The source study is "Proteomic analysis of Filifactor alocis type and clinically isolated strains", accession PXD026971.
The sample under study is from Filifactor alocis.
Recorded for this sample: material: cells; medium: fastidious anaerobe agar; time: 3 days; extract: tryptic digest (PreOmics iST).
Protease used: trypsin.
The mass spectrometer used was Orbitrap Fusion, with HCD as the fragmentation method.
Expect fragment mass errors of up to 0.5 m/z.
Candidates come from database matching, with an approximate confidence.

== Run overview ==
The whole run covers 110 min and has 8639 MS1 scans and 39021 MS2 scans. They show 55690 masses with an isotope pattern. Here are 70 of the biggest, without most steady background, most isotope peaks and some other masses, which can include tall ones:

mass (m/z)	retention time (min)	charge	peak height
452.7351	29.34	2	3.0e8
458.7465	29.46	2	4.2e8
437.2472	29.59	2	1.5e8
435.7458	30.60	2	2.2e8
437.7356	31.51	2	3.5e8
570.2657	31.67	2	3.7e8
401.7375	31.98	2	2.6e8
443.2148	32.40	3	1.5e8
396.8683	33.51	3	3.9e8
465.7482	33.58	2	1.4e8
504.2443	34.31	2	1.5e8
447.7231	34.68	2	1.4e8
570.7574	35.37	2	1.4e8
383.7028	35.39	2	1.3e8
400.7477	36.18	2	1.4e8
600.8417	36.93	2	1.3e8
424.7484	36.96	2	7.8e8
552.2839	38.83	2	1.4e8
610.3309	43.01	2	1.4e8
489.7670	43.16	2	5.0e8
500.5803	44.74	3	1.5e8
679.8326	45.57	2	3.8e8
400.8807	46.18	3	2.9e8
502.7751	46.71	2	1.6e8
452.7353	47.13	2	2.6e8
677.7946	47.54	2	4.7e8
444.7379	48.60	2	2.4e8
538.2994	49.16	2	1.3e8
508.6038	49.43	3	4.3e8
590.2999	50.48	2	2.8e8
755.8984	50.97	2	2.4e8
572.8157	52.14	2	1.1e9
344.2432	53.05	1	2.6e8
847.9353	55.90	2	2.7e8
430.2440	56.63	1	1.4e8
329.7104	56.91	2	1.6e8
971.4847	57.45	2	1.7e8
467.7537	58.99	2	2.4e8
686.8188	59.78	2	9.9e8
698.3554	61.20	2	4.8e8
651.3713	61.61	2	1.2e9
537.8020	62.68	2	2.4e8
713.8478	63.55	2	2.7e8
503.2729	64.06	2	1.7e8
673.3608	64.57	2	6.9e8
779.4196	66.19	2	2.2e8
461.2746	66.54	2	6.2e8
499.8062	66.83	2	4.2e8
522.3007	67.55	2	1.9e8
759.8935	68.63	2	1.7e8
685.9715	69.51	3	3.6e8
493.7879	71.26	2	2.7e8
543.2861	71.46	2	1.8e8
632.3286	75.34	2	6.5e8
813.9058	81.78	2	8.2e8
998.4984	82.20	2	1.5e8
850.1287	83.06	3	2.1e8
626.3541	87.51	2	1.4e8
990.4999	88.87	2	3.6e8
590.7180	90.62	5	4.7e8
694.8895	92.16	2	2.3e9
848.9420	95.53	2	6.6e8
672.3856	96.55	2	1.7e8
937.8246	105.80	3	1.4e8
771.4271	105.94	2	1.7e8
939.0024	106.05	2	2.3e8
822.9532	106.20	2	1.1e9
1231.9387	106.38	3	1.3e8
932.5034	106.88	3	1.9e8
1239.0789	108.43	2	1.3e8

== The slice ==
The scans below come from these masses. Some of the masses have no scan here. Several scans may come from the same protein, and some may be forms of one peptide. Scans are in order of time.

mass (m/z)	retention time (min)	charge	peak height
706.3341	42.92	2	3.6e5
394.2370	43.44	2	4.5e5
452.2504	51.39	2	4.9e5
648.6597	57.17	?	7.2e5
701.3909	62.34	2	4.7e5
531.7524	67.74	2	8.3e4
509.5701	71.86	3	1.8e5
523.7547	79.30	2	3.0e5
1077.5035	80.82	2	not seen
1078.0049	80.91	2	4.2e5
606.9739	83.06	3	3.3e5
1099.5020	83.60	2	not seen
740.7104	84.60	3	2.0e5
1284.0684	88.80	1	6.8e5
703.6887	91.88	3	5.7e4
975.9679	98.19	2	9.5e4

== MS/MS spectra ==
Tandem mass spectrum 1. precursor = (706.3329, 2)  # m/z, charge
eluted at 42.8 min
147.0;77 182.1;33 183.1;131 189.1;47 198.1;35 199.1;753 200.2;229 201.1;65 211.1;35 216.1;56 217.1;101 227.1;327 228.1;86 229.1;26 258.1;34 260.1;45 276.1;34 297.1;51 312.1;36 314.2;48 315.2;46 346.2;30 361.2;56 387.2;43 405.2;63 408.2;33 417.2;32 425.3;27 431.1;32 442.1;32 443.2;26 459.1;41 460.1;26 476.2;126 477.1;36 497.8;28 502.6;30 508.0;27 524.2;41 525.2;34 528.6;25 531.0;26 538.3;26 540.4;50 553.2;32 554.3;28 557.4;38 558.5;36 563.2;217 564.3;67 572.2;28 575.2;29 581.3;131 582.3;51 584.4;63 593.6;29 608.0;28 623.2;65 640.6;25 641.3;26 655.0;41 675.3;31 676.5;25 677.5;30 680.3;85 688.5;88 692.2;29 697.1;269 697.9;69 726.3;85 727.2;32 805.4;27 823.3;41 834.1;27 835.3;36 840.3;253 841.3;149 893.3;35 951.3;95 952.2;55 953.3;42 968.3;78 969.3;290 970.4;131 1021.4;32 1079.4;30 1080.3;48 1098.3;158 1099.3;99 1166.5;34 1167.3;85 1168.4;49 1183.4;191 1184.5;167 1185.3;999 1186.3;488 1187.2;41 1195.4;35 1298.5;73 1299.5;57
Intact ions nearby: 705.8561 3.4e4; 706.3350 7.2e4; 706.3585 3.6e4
Proposed peptide: LLSEENYSAEEK
Confidence: near certain
Lower-ranked matches: nothing close
Protein: Pyruvate:ferredoxin oxidoreductase (nifJ, E8RK87)
Marked peaks:
y1 +K	147.0
y2 +E	276.1
y3 +E	405.2
y4 +A	476.2
y5 +S	563.2
y6 +Y	726.3
y7 +N	840.3
y8 +E	969.3
y9 +E	1098.3
y10 +S	1185.3
y11 +L	1298.5
b2 +LL	227.1
b3 +S	314.2
b5 +EE	572.2
y2-H2O	258.1
y3-H2O	387.2
y4-NH3	459.1
y7-NH3	823.3
y8-H2O	951.3
y9-H2O	1080.3
y10-H2O	1167.3
a2	199.1
parent-H2O++	697.1
y4 M+1	477.1
y5 M+1	564.3
y6 M+1	727.2
y7 M+1	841.3
y8 M+1	970.4
y9 M+1	1099.3
y10 M+1	1186.3
y11 M+1	1299.5

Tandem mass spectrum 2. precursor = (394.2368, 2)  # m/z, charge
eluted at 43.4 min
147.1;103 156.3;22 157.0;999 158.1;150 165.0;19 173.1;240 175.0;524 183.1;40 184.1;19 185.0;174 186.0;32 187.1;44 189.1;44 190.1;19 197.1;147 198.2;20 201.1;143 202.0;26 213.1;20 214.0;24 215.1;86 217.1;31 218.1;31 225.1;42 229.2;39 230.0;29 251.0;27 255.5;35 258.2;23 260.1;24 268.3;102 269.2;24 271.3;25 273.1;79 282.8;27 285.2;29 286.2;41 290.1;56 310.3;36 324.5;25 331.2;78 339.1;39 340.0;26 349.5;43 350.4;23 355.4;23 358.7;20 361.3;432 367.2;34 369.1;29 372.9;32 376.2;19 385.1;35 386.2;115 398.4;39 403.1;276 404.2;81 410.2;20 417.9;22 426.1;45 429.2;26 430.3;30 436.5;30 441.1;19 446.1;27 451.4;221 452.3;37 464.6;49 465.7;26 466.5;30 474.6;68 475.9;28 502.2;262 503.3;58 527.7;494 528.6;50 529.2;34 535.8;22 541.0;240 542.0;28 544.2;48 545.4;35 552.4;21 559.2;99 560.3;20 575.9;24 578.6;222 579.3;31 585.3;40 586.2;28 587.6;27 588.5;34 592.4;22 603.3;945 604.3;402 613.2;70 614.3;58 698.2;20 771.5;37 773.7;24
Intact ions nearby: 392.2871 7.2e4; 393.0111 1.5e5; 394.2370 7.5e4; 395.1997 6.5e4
Proposed peptide: AITVLDR
Confidence: near certain
Lower-ranked matches: nothing close
Protein: Pyruvate:ferredoxin oxidoreductase (nifJ, E8RK87)
Marked peaks:
y1 +R	175.0
y2 +D	290.1
y3 +L	403.1
y4 +V	502.2
y5 +T	603.3
b2 +AI	185.0
b6	613.2
y2-NH3	273.1
b4-H2O	367.2
a3	258.2
a2 or y1-H2O	157.0
y3 M+1	404.2
y4 M+1	503.3
y5 M+1	604.3

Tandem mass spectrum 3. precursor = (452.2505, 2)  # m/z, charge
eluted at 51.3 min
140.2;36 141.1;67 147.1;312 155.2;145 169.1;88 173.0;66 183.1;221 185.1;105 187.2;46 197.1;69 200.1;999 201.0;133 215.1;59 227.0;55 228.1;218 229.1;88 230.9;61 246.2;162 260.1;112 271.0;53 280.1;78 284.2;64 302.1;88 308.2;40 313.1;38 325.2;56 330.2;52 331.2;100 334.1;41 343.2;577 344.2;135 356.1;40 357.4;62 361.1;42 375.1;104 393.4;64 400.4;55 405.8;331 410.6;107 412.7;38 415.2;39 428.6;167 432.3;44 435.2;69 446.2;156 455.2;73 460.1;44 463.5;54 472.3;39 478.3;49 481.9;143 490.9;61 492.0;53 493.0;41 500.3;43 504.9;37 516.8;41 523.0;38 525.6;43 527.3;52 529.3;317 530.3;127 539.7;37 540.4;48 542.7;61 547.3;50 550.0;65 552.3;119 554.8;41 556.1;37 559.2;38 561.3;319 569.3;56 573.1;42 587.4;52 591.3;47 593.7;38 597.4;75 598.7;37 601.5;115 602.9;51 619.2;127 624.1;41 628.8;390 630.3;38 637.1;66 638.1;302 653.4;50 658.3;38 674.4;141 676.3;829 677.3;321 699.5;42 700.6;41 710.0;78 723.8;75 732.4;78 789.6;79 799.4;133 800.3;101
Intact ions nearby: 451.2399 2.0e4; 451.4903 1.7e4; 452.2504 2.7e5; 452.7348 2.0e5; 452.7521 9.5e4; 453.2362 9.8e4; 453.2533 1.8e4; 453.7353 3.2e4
Proposed peptide: NLFGEPVK
Confidence: near certain
Lower-ranked matches: nothing close
Protein: Pyruvate:ferredoxin oxidoreductase (nifJ, E8RK87)
Marked peaks:
y1 +K	147.1
y2 +V	246.2
y3 +P	343.2
y4 +E	472.3
y5 +G	529.3
y6 +F	676.3
b2 +NL	228.1
b3 +F	375.1
b4 +G	432.3
b5 +E	561.3
y3-H2O	325.2
y4-NH3	455.2
b4-NH3	415.2
a2	200.1
y5 M+1	530.3
y6 M+1	677.3

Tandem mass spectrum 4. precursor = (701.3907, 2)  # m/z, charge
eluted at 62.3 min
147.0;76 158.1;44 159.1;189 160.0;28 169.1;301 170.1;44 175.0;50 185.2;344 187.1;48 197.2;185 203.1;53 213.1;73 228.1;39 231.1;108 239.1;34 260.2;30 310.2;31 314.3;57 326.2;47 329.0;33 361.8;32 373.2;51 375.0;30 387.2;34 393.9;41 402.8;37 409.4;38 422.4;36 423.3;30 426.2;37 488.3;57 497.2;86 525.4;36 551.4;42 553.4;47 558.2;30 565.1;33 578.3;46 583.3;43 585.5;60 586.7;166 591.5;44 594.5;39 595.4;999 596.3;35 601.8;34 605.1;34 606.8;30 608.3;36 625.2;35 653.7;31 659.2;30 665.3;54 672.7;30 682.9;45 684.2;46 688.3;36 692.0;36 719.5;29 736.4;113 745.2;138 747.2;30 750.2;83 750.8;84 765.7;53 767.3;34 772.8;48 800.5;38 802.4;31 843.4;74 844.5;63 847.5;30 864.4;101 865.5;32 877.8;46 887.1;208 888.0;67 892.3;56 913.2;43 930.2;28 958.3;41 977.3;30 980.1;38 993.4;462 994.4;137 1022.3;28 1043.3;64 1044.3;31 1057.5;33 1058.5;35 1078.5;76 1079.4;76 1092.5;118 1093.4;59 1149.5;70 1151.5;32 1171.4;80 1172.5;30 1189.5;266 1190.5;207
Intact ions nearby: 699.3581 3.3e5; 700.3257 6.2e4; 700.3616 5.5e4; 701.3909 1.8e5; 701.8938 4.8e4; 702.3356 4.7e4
Proposed peptide: VIPVEQANQYLK
Confidence: near certain
Lower-ranked matches: nothing close
Protein: Pyruvate:ferredoxin oxidoreductase (nifJ, E8RK87)
Marked peaks:
y1 +K	147.0
y2 +L	260.2
y5 +NQY	665.3
y6 +A	736.4
y7 +Q	864.4
y8 +E	993.4
y8++	497.2
y9 +V	1092.5
y10 +P	1189.5
y10++	595.4
b2 +VI	213.1
b3 +P	310.2
a2	185.2
y10-H2O++ or y10-NH3++	586.7
y7 M+1	865.5
y8 M+1	994.4
y9 M+1	1093.4
y10 M+1	1190.5

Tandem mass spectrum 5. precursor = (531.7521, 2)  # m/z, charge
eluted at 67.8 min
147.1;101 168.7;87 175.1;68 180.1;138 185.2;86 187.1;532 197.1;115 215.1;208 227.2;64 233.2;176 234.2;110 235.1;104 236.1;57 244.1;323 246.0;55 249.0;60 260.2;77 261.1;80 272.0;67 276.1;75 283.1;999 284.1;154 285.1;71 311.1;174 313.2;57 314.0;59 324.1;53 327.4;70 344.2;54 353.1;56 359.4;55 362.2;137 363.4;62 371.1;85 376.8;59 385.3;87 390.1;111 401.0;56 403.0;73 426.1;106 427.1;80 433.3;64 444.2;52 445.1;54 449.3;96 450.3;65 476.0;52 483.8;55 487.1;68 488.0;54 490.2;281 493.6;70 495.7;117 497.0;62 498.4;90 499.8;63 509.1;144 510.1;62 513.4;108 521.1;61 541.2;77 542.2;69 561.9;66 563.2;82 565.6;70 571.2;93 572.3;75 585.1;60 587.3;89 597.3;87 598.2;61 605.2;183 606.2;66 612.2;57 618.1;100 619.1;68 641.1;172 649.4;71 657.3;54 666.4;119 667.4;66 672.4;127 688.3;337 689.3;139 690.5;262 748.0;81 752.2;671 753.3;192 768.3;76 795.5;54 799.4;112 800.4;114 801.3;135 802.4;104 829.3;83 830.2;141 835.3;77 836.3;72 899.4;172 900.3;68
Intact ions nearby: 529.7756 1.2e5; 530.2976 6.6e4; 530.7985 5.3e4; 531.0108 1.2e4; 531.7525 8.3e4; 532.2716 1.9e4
Proposed peptide: YFFDVM[Oxidation]PK
Confidence: near certain
Lower-ranked matches: nothing close
Protein: Pyruvate:ferredoxin oxidoreductase (nifJ, E8RK87)
Marked peaks:
y1 +K	147.1
y2 +P	244.1
y4 +VM[Oxidation]	490.2
y5 +D	605.2
y6 +F	752.2
y7 +F	899.4
b2 +YF	311.1
b5 +FDV	672.4
b6-H2O	801.3
a2	283.1
y5 M+1	606.2
y6 M+1	753.3
y7 M+1	900.3

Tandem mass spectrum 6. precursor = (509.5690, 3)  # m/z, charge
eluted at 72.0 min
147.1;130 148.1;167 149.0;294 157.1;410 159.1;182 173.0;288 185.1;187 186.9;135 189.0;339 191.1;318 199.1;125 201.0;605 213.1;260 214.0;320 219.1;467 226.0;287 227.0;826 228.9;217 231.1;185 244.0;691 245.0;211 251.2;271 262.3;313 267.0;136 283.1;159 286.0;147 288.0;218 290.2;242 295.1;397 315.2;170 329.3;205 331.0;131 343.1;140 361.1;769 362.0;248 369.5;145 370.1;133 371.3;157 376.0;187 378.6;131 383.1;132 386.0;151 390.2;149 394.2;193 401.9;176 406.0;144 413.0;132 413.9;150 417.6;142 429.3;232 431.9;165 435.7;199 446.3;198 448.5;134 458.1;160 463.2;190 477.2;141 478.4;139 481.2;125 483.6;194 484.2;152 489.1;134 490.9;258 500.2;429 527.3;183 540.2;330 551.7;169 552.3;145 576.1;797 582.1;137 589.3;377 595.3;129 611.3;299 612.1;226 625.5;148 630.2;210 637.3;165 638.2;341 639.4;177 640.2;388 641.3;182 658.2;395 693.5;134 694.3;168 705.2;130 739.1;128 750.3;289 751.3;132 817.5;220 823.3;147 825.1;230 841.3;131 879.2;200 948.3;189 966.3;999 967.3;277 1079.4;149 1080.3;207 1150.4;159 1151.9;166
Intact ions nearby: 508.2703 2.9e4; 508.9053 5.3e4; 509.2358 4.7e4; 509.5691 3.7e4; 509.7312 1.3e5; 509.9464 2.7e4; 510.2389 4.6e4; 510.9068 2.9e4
Proposed peptide: no confident match

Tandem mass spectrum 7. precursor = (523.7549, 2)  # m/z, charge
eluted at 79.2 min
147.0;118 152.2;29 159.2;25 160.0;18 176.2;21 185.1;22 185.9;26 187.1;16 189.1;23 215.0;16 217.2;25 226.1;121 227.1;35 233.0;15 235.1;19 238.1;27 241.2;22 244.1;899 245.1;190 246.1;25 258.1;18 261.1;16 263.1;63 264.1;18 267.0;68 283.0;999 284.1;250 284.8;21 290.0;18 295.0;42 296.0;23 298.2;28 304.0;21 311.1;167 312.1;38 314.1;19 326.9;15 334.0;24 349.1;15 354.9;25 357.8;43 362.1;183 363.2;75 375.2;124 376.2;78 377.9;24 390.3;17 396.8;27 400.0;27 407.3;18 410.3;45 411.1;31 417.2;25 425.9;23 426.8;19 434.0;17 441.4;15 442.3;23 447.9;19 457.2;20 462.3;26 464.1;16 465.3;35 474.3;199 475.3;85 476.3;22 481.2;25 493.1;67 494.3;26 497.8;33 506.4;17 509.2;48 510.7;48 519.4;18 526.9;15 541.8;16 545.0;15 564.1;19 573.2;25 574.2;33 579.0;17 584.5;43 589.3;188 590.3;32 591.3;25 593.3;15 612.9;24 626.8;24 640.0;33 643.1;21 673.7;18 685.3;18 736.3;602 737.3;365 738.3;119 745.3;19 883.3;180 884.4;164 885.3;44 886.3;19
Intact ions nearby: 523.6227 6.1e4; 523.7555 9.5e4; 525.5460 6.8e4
Against scan 5, the neutral mass is about 15.99 Da lighter. Shared peaks include scan 5's b2, y1 and y2. Shifted by that mass: scan 5's y4 to 474.3, y5 to 589.3, y6 to 736.3, y7 to 883.3.
Proposed peptide: YFFDVMPK
Confidence: near certain
Lower-ranked matches: nothing close
Protein: Pyruvate:ferredoxin oxidoreductase (nifJ, E8RK87)
Marked peaks:
y1 +K	147.0
y2 +P	244.1
y3 +M	375.2
y4 +V	474.3
y5 +D	589.3
y6 +F	736.3
y7 +F	883.3
b2 +YF	311.1
b4 +FD	573.2
y2-H2O	226.1
y4-NH3	457.2
a2	283.0
y4 M+1	475.3
y5 M+1	590.3
y6 M+1	737.3

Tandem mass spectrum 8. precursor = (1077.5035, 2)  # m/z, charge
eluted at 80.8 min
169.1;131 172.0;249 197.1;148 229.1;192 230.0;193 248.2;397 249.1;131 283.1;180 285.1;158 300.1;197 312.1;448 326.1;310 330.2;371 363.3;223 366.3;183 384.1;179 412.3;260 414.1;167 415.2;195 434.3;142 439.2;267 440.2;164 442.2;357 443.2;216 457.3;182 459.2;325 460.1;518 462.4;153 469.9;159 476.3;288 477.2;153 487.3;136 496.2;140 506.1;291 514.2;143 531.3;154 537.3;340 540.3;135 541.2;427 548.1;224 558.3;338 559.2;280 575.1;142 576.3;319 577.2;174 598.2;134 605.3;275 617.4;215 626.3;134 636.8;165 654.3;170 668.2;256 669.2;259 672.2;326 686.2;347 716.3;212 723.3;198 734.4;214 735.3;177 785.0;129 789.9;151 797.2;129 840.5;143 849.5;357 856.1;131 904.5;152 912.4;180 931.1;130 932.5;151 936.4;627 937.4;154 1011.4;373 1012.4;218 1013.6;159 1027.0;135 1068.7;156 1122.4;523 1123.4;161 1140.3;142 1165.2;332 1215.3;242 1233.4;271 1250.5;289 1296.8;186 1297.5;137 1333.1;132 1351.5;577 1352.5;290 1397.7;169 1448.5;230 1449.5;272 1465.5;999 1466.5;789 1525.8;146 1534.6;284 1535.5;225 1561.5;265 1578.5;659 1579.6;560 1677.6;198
Proposed peptide: NGGTFVLNTQWSDEELDTK
Confidence: near certain
Lower-ranked matches: nothing close
Protein: Pyruvate:ferredoxin oxidoreductase (nifJ, E8RK87)
Marked peaks:
y2 +TK	248.2
y3 +D	363.3
y4 +L	476.3
y5 +E	605.3
y6 +E	734.4
y7 +D	849.5
y8 +S	936.4
y9 +W	1122.4
y10 +Q	1250.5
y11 +T	1351.5
y12 +N	1465.5
y13 +L	1578.5
y13++	789.9
y14 +V	1677.6
b2 +NG	172.0
b3 +G	229.1
b4 +T	330.2
b6 +FV	576.3
b9 +LNT	904.5
y6-H2O	716.3
b4-H2O	312.1
b5-H2O	459.2
b5-NH3	460.1
b6-H2O	558.3
b7-NH3	672.2
parent-H2O++	1068.7
y8 M+1	937.4
y9 M+1	1123.4
y11 M+1	1352.5
y12 M+1	1466.5
y13 M+1	1579.6

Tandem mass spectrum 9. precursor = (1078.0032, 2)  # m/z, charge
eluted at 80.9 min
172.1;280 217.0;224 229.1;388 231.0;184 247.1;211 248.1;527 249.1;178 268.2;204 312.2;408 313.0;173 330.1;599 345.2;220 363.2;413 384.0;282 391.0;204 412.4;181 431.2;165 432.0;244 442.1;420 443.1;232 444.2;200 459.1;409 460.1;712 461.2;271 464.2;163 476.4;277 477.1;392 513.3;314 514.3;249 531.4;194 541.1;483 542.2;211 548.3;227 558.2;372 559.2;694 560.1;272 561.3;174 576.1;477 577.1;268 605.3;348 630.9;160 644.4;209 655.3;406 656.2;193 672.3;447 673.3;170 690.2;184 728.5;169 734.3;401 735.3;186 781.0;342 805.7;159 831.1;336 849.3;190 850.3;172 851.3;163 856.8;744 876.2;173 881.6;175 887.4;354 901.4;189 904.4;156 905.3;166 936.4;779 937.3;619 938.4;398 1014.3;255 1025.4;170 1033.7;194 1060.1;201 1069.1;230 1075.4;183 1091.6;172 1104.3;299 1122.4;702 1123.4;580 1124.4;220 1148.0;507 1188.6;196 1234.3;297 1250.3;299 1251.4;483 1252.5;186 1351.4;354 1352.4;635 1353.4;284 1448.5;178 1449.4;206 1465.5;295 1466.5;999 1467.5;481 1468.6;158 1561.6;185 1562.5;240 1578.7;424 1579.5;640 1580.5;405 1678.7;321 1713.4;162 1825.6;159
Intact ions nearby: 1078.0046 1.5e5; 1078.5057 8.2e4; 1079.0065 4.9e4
Proposed peptide: NGGTFVLNTQWSDEELDTK picked at isotope +1
Confidence: very likely
Lower-ranked matches: NGGTFVLNTQ[Deamidated]WSDEELDTK (long shot)
Protein: Pyruvate:ferredoxin oxidoreductase (nifJ, E8RK87)
Marked peaks under the best match:
y2 +TK	248.1
y3 +D	363.2
y4 +L	476.4
y5 +E	605.3
y6 +E	734.3
y7 +D	849.3
y8 +S	936.4
y9 +W	1122.4
y11 +TQ	1351.4
y12 +N	1465.5
y13 +L	1578.7
b2 +NG	172.1
b3 +G	229.1
b4 +T	330.1
b5 +F	477.1
b6 +V	576.1
b9 +LNT	904.4
b15	1678.7
y3-H2O	345.2
y12-NH3	1448.5
b4-H2O	312.2
b5-H2O	459.1
b5-NH3	460.1
b6-H2O	558.2
b6-NH3	559.2
b7-NH3	672.3
b9-NH3	887.4
a6	548.3
b5-NH3 M+1	461.2
b6-NH3 M+1	560.1
b7-NH3 M+1	673.3
y6 M+1	735.3
y9 M+1	1123.4

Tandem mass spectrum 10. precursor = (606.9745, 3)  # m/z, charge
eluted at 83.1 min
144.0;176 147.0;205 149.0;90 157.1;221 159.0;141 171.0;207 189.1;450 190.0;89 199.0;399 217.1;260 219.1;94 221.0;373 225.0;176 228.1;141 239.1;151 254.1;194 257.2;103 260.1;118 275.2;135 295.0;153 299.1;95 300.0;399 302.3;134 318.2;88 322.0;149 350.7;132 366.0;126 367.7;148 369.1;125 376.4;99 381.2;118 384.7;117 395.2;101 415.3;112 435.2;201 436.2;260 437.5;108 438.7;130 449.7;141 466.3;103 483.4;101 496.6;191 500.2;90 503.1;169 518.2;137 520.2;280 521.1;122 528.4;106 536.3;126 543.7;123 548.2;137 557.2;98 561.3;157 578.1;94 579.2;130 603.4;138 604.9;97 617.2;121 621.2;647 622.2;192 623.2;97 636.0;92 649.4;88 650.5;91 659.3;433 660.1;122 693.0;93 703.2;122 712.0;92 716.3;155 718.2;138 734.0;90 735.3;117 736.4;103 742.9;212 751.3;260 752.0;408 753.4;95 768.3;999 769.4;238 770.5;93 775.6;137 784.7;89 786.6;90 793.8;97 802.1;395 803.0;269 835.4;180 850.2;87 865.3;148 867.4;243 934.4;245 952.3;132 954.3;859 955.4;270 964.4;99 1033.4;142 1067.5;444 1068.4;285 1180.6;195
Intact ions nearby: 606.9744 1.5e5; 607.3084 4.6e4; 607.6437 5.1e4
Proposed peptide: DTTPSHLLSVFTNMQK
Confidence: near certain
Lower-ranked matches: nothing close
Protein: Pyruvate:ferredoxin oxidoreductase (nifJ, E8RK87)
Marked peaks:
y1 +K	147.0
y2 +Q	275.2
y4 +NM	520.2
y5 +T	621.2
y6 +F	768.3
y7 +V	867.4
y8 +S	954.3
y9 +L	1067.5
y10 +L	1180.6
y11++ +H	659.3
y14++ +TPS	802.1
b2 +DT	217.1
b3 +T	318.2
b8	865.3
b9 +S	952.3
y4-NH3	503.1
b2-H2O	199.0
b3-H2O	300.0
b9-H2O	934.4
a2	189.1
b12++ or y11-H2O++	650.5
y6-NH3 or y13++	751.3
y4 M+1	521.1
y5 M+1	622.2
y6 M+1	769.4
y8 M+1	955.4
y9 M+1	1068.4

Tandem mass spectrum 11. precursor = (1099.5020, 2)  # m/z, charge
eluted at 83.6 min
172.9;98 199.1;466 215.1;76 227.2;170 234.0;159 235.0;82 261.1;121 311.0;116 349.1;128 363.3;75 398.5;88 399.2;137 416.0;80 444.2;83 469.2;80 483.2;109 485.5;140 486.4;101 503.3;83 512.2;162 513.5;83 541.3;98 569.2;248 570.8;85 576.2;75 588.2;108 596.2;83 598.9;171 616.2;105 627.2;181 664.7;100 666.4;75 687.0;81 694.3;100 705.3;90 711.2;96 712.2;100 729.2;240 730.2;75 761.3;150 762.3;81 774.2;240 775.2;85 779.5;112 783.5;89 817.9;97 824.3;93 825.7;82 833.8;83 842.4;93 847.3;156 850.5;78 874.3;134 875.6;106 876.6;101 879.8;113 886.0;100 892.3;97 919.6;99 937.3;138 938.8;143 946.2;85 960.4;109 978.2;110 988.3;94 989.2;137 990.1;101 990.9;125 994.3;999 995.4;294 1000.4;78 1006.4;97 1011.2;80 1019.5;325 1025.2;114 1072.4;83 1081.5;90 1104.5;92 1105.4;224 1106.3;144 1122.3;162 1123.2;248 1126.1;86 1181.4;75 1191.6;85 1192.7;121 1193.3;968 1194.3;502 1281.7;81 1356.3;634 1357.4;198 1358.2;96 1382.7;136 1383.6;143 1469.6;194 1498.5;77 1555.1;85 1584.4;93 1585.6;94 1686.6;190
Proposed peptide: IIGDNTDLYAQGYFDYDSK
Confidence: near certain
Lower-ranked matches: nothing close
Protein: Pyruvate:ferredoxin oxidoreductase (nifJ, E8RK87)
Marked peaks:
y2 +SK	234.0
y3 +D	349.1
y4 +Y	512.2
y5 +D	627.2
y6 +F	774.2
y7 +Y	937.3
y8 +G	994.3
y9 +Q	1122.3
y10 +A	1193.3
y11 +Y	1356.3
y12 +L	1469.6
y13 +D	1584.4
b2 +II	227.2
b4 +GD	399.2
b7 +NTD	729.2
b8 +L	842.4
b15	1686.6
y9-NH3	1105.4
b6-H2O	596.2
b7-H2O	711.2
b7-NH3	712.2
b8-H2O	824.3
b9-NH3	988.3
a2	199.1
b7 M+1	730.2
y6 M+1	775.2
y8 M+1	995.4
y9-NH3 M+1	1106.3
y10 M+1	1194.3
y11 M+1	1357.4
y13 M+1	1585.6

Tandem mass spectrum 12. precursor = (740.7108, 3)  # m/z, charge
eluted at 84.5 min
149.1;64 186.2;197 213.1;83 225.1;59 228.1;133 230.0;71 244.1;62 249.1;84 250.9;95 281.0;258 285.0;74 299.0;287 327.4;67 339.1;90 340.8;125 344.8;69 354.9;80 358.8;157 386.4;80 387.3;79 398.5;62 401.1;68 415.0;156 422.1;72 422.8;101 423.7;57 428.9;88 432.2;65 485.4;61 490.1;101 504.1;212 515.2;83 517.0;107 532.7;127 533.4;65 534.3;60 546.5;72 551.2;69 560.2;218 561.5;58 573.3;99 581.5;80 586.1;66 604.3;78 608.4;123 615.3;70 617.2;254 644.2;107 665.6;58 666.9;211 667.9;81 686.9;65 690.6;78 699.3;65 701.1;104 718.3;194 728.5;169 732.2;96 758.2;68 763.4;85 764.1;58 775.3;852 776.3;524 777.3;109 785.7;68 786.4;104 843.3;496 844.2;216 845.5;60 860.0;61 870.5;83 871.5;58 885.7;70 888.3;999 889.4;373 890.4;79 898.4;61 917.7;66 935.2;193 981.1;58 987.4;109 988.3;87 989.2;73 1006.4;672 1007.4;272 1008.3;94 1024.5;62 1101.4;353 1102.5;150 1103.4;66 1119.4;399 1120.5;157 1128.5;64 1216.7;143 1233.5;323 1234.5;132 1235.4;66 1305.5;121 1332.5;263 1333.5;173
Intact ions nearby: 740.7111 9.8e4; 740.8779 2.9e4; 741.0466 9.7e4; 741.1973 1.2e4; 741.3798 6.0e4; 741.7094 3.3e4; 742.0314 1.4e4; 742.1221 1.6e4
Proposed peptide: LRDTIEDYLNVIGNAEQEK
Confidence: near certain
Lower-ranked matches: nothing close
Protein: Pyruvate:ferredoxin oxidoreductase (nifJ, E8RK87)
Marked peaks:
y5	604.3
y6 +N	718.3
y7 +G	775.3
y8 +I	888.3
y9 +V	987.4
y10 +N	1101.4
b7	843.3
b7++	422.1
b8 +Y	1006.4
b8++	504.1
b9 +L	1119.4
b9++	560.2
b10 +N	1233.5
b10++	617.2
b11 +V	1332.5
b11++	666.9
y4-H2O	515.2
y5-H2O	586.1
y7-NH3	758.2
y7 M+1	776.3
b7 M+1	844.2
y8 M+1	889.4
y9 M+1	988.3
b8 M+1	1007.4
y10 M+1	1102.5
b9 M+1	1120.5
b10 M+1	1234.5
b11 M+1	1333.5

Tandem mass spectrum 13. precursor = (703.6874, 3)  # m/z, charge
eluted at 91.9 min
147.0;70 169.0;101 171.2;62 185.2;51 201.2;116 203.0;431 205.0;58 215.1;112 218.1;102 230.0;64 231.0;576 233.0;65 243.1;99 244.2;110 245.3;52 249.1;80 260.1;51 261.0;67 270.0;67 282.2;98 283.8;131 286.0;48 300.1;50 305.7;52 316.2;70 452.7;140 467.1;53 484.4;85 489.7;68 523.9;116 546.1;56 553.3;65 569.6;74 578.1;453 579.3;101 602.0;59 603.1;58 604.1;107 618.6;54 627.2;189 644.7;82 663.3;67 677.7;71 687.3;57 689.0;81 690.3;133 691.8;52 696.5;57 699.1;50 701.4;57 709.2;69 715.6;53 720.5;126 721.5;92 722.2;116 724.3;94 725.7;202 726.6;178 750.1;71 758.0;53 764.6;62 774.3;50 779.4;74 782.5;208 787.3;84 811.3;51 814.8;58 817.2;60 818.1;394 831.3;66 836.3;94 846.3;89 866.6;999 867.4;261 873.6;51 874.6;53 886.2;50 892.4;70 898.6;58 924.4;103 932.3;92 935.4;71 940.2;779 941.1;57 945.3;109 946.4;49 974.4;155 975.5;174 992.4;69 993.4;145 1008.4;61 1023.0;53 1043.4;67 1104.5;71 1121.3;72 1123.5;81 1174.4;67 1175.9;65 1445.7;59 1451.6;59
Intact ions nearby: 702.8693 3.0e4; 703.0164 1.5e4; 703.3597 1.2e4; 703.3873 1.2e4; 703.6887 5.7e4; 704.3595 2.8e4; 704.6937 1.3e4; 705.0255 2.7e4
Proposed peptide: TEFPAIAEELYARAEEAAK
Confidence: near certain
Lower-ranked matches: nothing close
Protein: Pyruvate:ferredoxin oxidoreductase (nifJ, E8RK87)
Marked peaks:
y1 +K	147.0
y2 +A	218.1
y7	774.3
y9 +YA	1008.4
y12++ +EEL	690.3
y13++ +A	725.7
y13+++	484.4
y15++ +AI	818.1
y16++ +P	866.6
y16+++	578.1
y17++ +F	940.2
y17+++	627.2
b2 +TE	231.0
b5 +FPA	546.1
b15++	846.3
y2-NH3	201.2
a2	203.0

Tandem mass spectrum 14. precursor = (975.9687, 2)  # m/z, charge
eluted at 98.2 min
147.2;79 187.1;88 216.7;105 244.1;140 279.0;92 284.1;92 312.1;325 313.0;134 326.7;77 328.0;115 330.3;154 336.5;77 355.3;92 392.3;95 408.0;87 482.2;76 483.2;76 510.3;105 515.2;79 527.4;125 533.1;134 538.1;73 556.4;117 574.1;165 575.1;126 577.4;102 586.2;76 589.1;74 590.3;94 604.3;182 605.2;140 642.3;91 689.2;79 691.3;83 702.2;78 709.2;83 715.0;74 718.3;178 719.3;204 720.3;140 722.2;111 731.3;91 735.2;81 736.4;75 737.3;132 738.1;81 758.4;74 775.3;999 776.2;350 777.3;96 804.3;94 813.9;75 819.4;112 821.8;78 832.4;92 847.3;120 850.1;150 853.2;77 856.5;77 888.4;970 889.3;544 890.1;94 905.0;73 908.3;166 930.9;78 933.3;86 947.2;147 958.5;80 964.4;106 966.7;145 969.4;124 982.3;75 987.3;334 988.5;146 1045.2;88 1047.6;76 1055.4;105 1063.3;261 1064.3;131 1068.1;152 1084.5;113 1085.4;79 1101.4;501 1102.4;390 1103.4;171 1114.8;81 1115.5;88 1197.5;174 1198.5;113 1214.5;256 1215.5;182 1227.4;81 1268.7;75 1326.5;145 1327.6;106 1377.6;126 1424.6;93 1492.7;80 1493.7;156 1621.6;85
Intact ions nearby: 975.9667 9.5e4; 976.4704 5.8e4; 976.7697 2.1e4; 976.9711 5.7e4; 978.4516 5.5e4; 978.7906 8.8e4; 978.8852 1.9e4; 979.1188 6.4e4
Against scan 12, the neutral mass is about 269.19 Da lighter. The peaks in common include that scan's y5, y6, y7, y8, y9 and y10. Moved by the same mass: that scan's b7 to 574.1 (b5 here), b8 to 737.3 (b6 here), b9 to 850.1 (b7 here), b10 to 964.4 (b8 here), b11 to 1063.3 (b9 here).
Proposed peptide: DTIEDYLNVIGNAEQEK
Confidence: near certain
Lower-ranked matches: nothing close
Protein: Pyruvate:ferredoxin oxidoreductase (nifJ, E8RK87)
Marked peaks:
y1 +K	147.2
y4 +EQE	533.1
y5 +A	604.3
y6 +N	718.3
y7 +G	775.3
y8 +I	888.4
y9 +V	987.3
y10 +N	1101.4
y11 +L	1214.5
y12 +Y	1377.6
y12++	689.2
y13 +D	1492.7
y14 +E	1621.6
b3 +DTI	330.3
b5 +ED	574.1
b6 +Y	737.3
b7 +L	850.1
b8 +N	964.4
b9 +V	1063.3
y4-H2O	515.2
y5-H2O	586.2
y7-NH3	758.4
y9-H2O	969.4
y10-NH3	1084.5
y11-NH3	1197.5
b3-H2O	312.1
b6-H2O	719.3
b7-H2O	832.4
b8-NH3	947.2
a6	709.2
b6 M+1	738.1
y7 M+1	776.2
y8 M+1	889.3
y9 M+1	988.5
b9 M+1	1064.3
y10-NH3 M+1	1085.4
y10 M+1	1102.4
y11-NH3 M+1	1198.5

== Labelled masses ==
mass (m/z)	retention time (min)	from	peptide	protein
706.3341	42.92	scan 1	LLSEENYSAEEK	nifJ
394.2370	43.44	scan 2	AITVLDR	nifJ
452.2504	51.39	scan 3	NLFGEPVK	nifJ
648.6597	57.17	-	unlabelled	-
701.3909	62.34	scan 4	VIPVEQANQYLK	nifJ
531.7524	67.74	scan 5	YFFDVM[Oxidation]PK	nifJ
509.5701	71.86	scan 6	unlabelled	-
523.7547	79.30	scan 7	YFFDVMPK	nifJ
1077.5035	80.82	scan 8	NGGTFVLNTQWSDEELDTK	nifJ
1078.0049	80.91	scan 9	NGGTFVLNTQWSDEELDTK picked at isotope +1	nifJ
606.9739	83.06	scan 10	DTTPSHLLSVFTNMQK	nifJ
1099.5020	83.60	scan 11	IIGDNTDLYAQGYFDYDSK	nifJ
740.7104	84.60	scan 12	LRDTIEDYLNVIGNAEQEK	nifJ
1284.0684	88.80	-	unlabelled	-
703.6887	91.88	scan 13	TEFPAIAEELYARAEEAAK	nifJ
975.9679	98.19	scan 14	DTIEDYLNVIGNAEQEK	nifJ

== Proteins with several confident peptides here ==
- Scans 1, 2, 3, 4, 5, 7, 8, 9, 10, 11, 12, 13 and 14: 11 peptides of Pyruvate:ferredoxin oxidoreductase (nifJ, E8RK87). These scans cover residues 43-50, 305-312, 316-322, 361-376, 432-450, 498-516, 564-575, 901-919, 928-939 and 1139-1157 of its 1172 residues.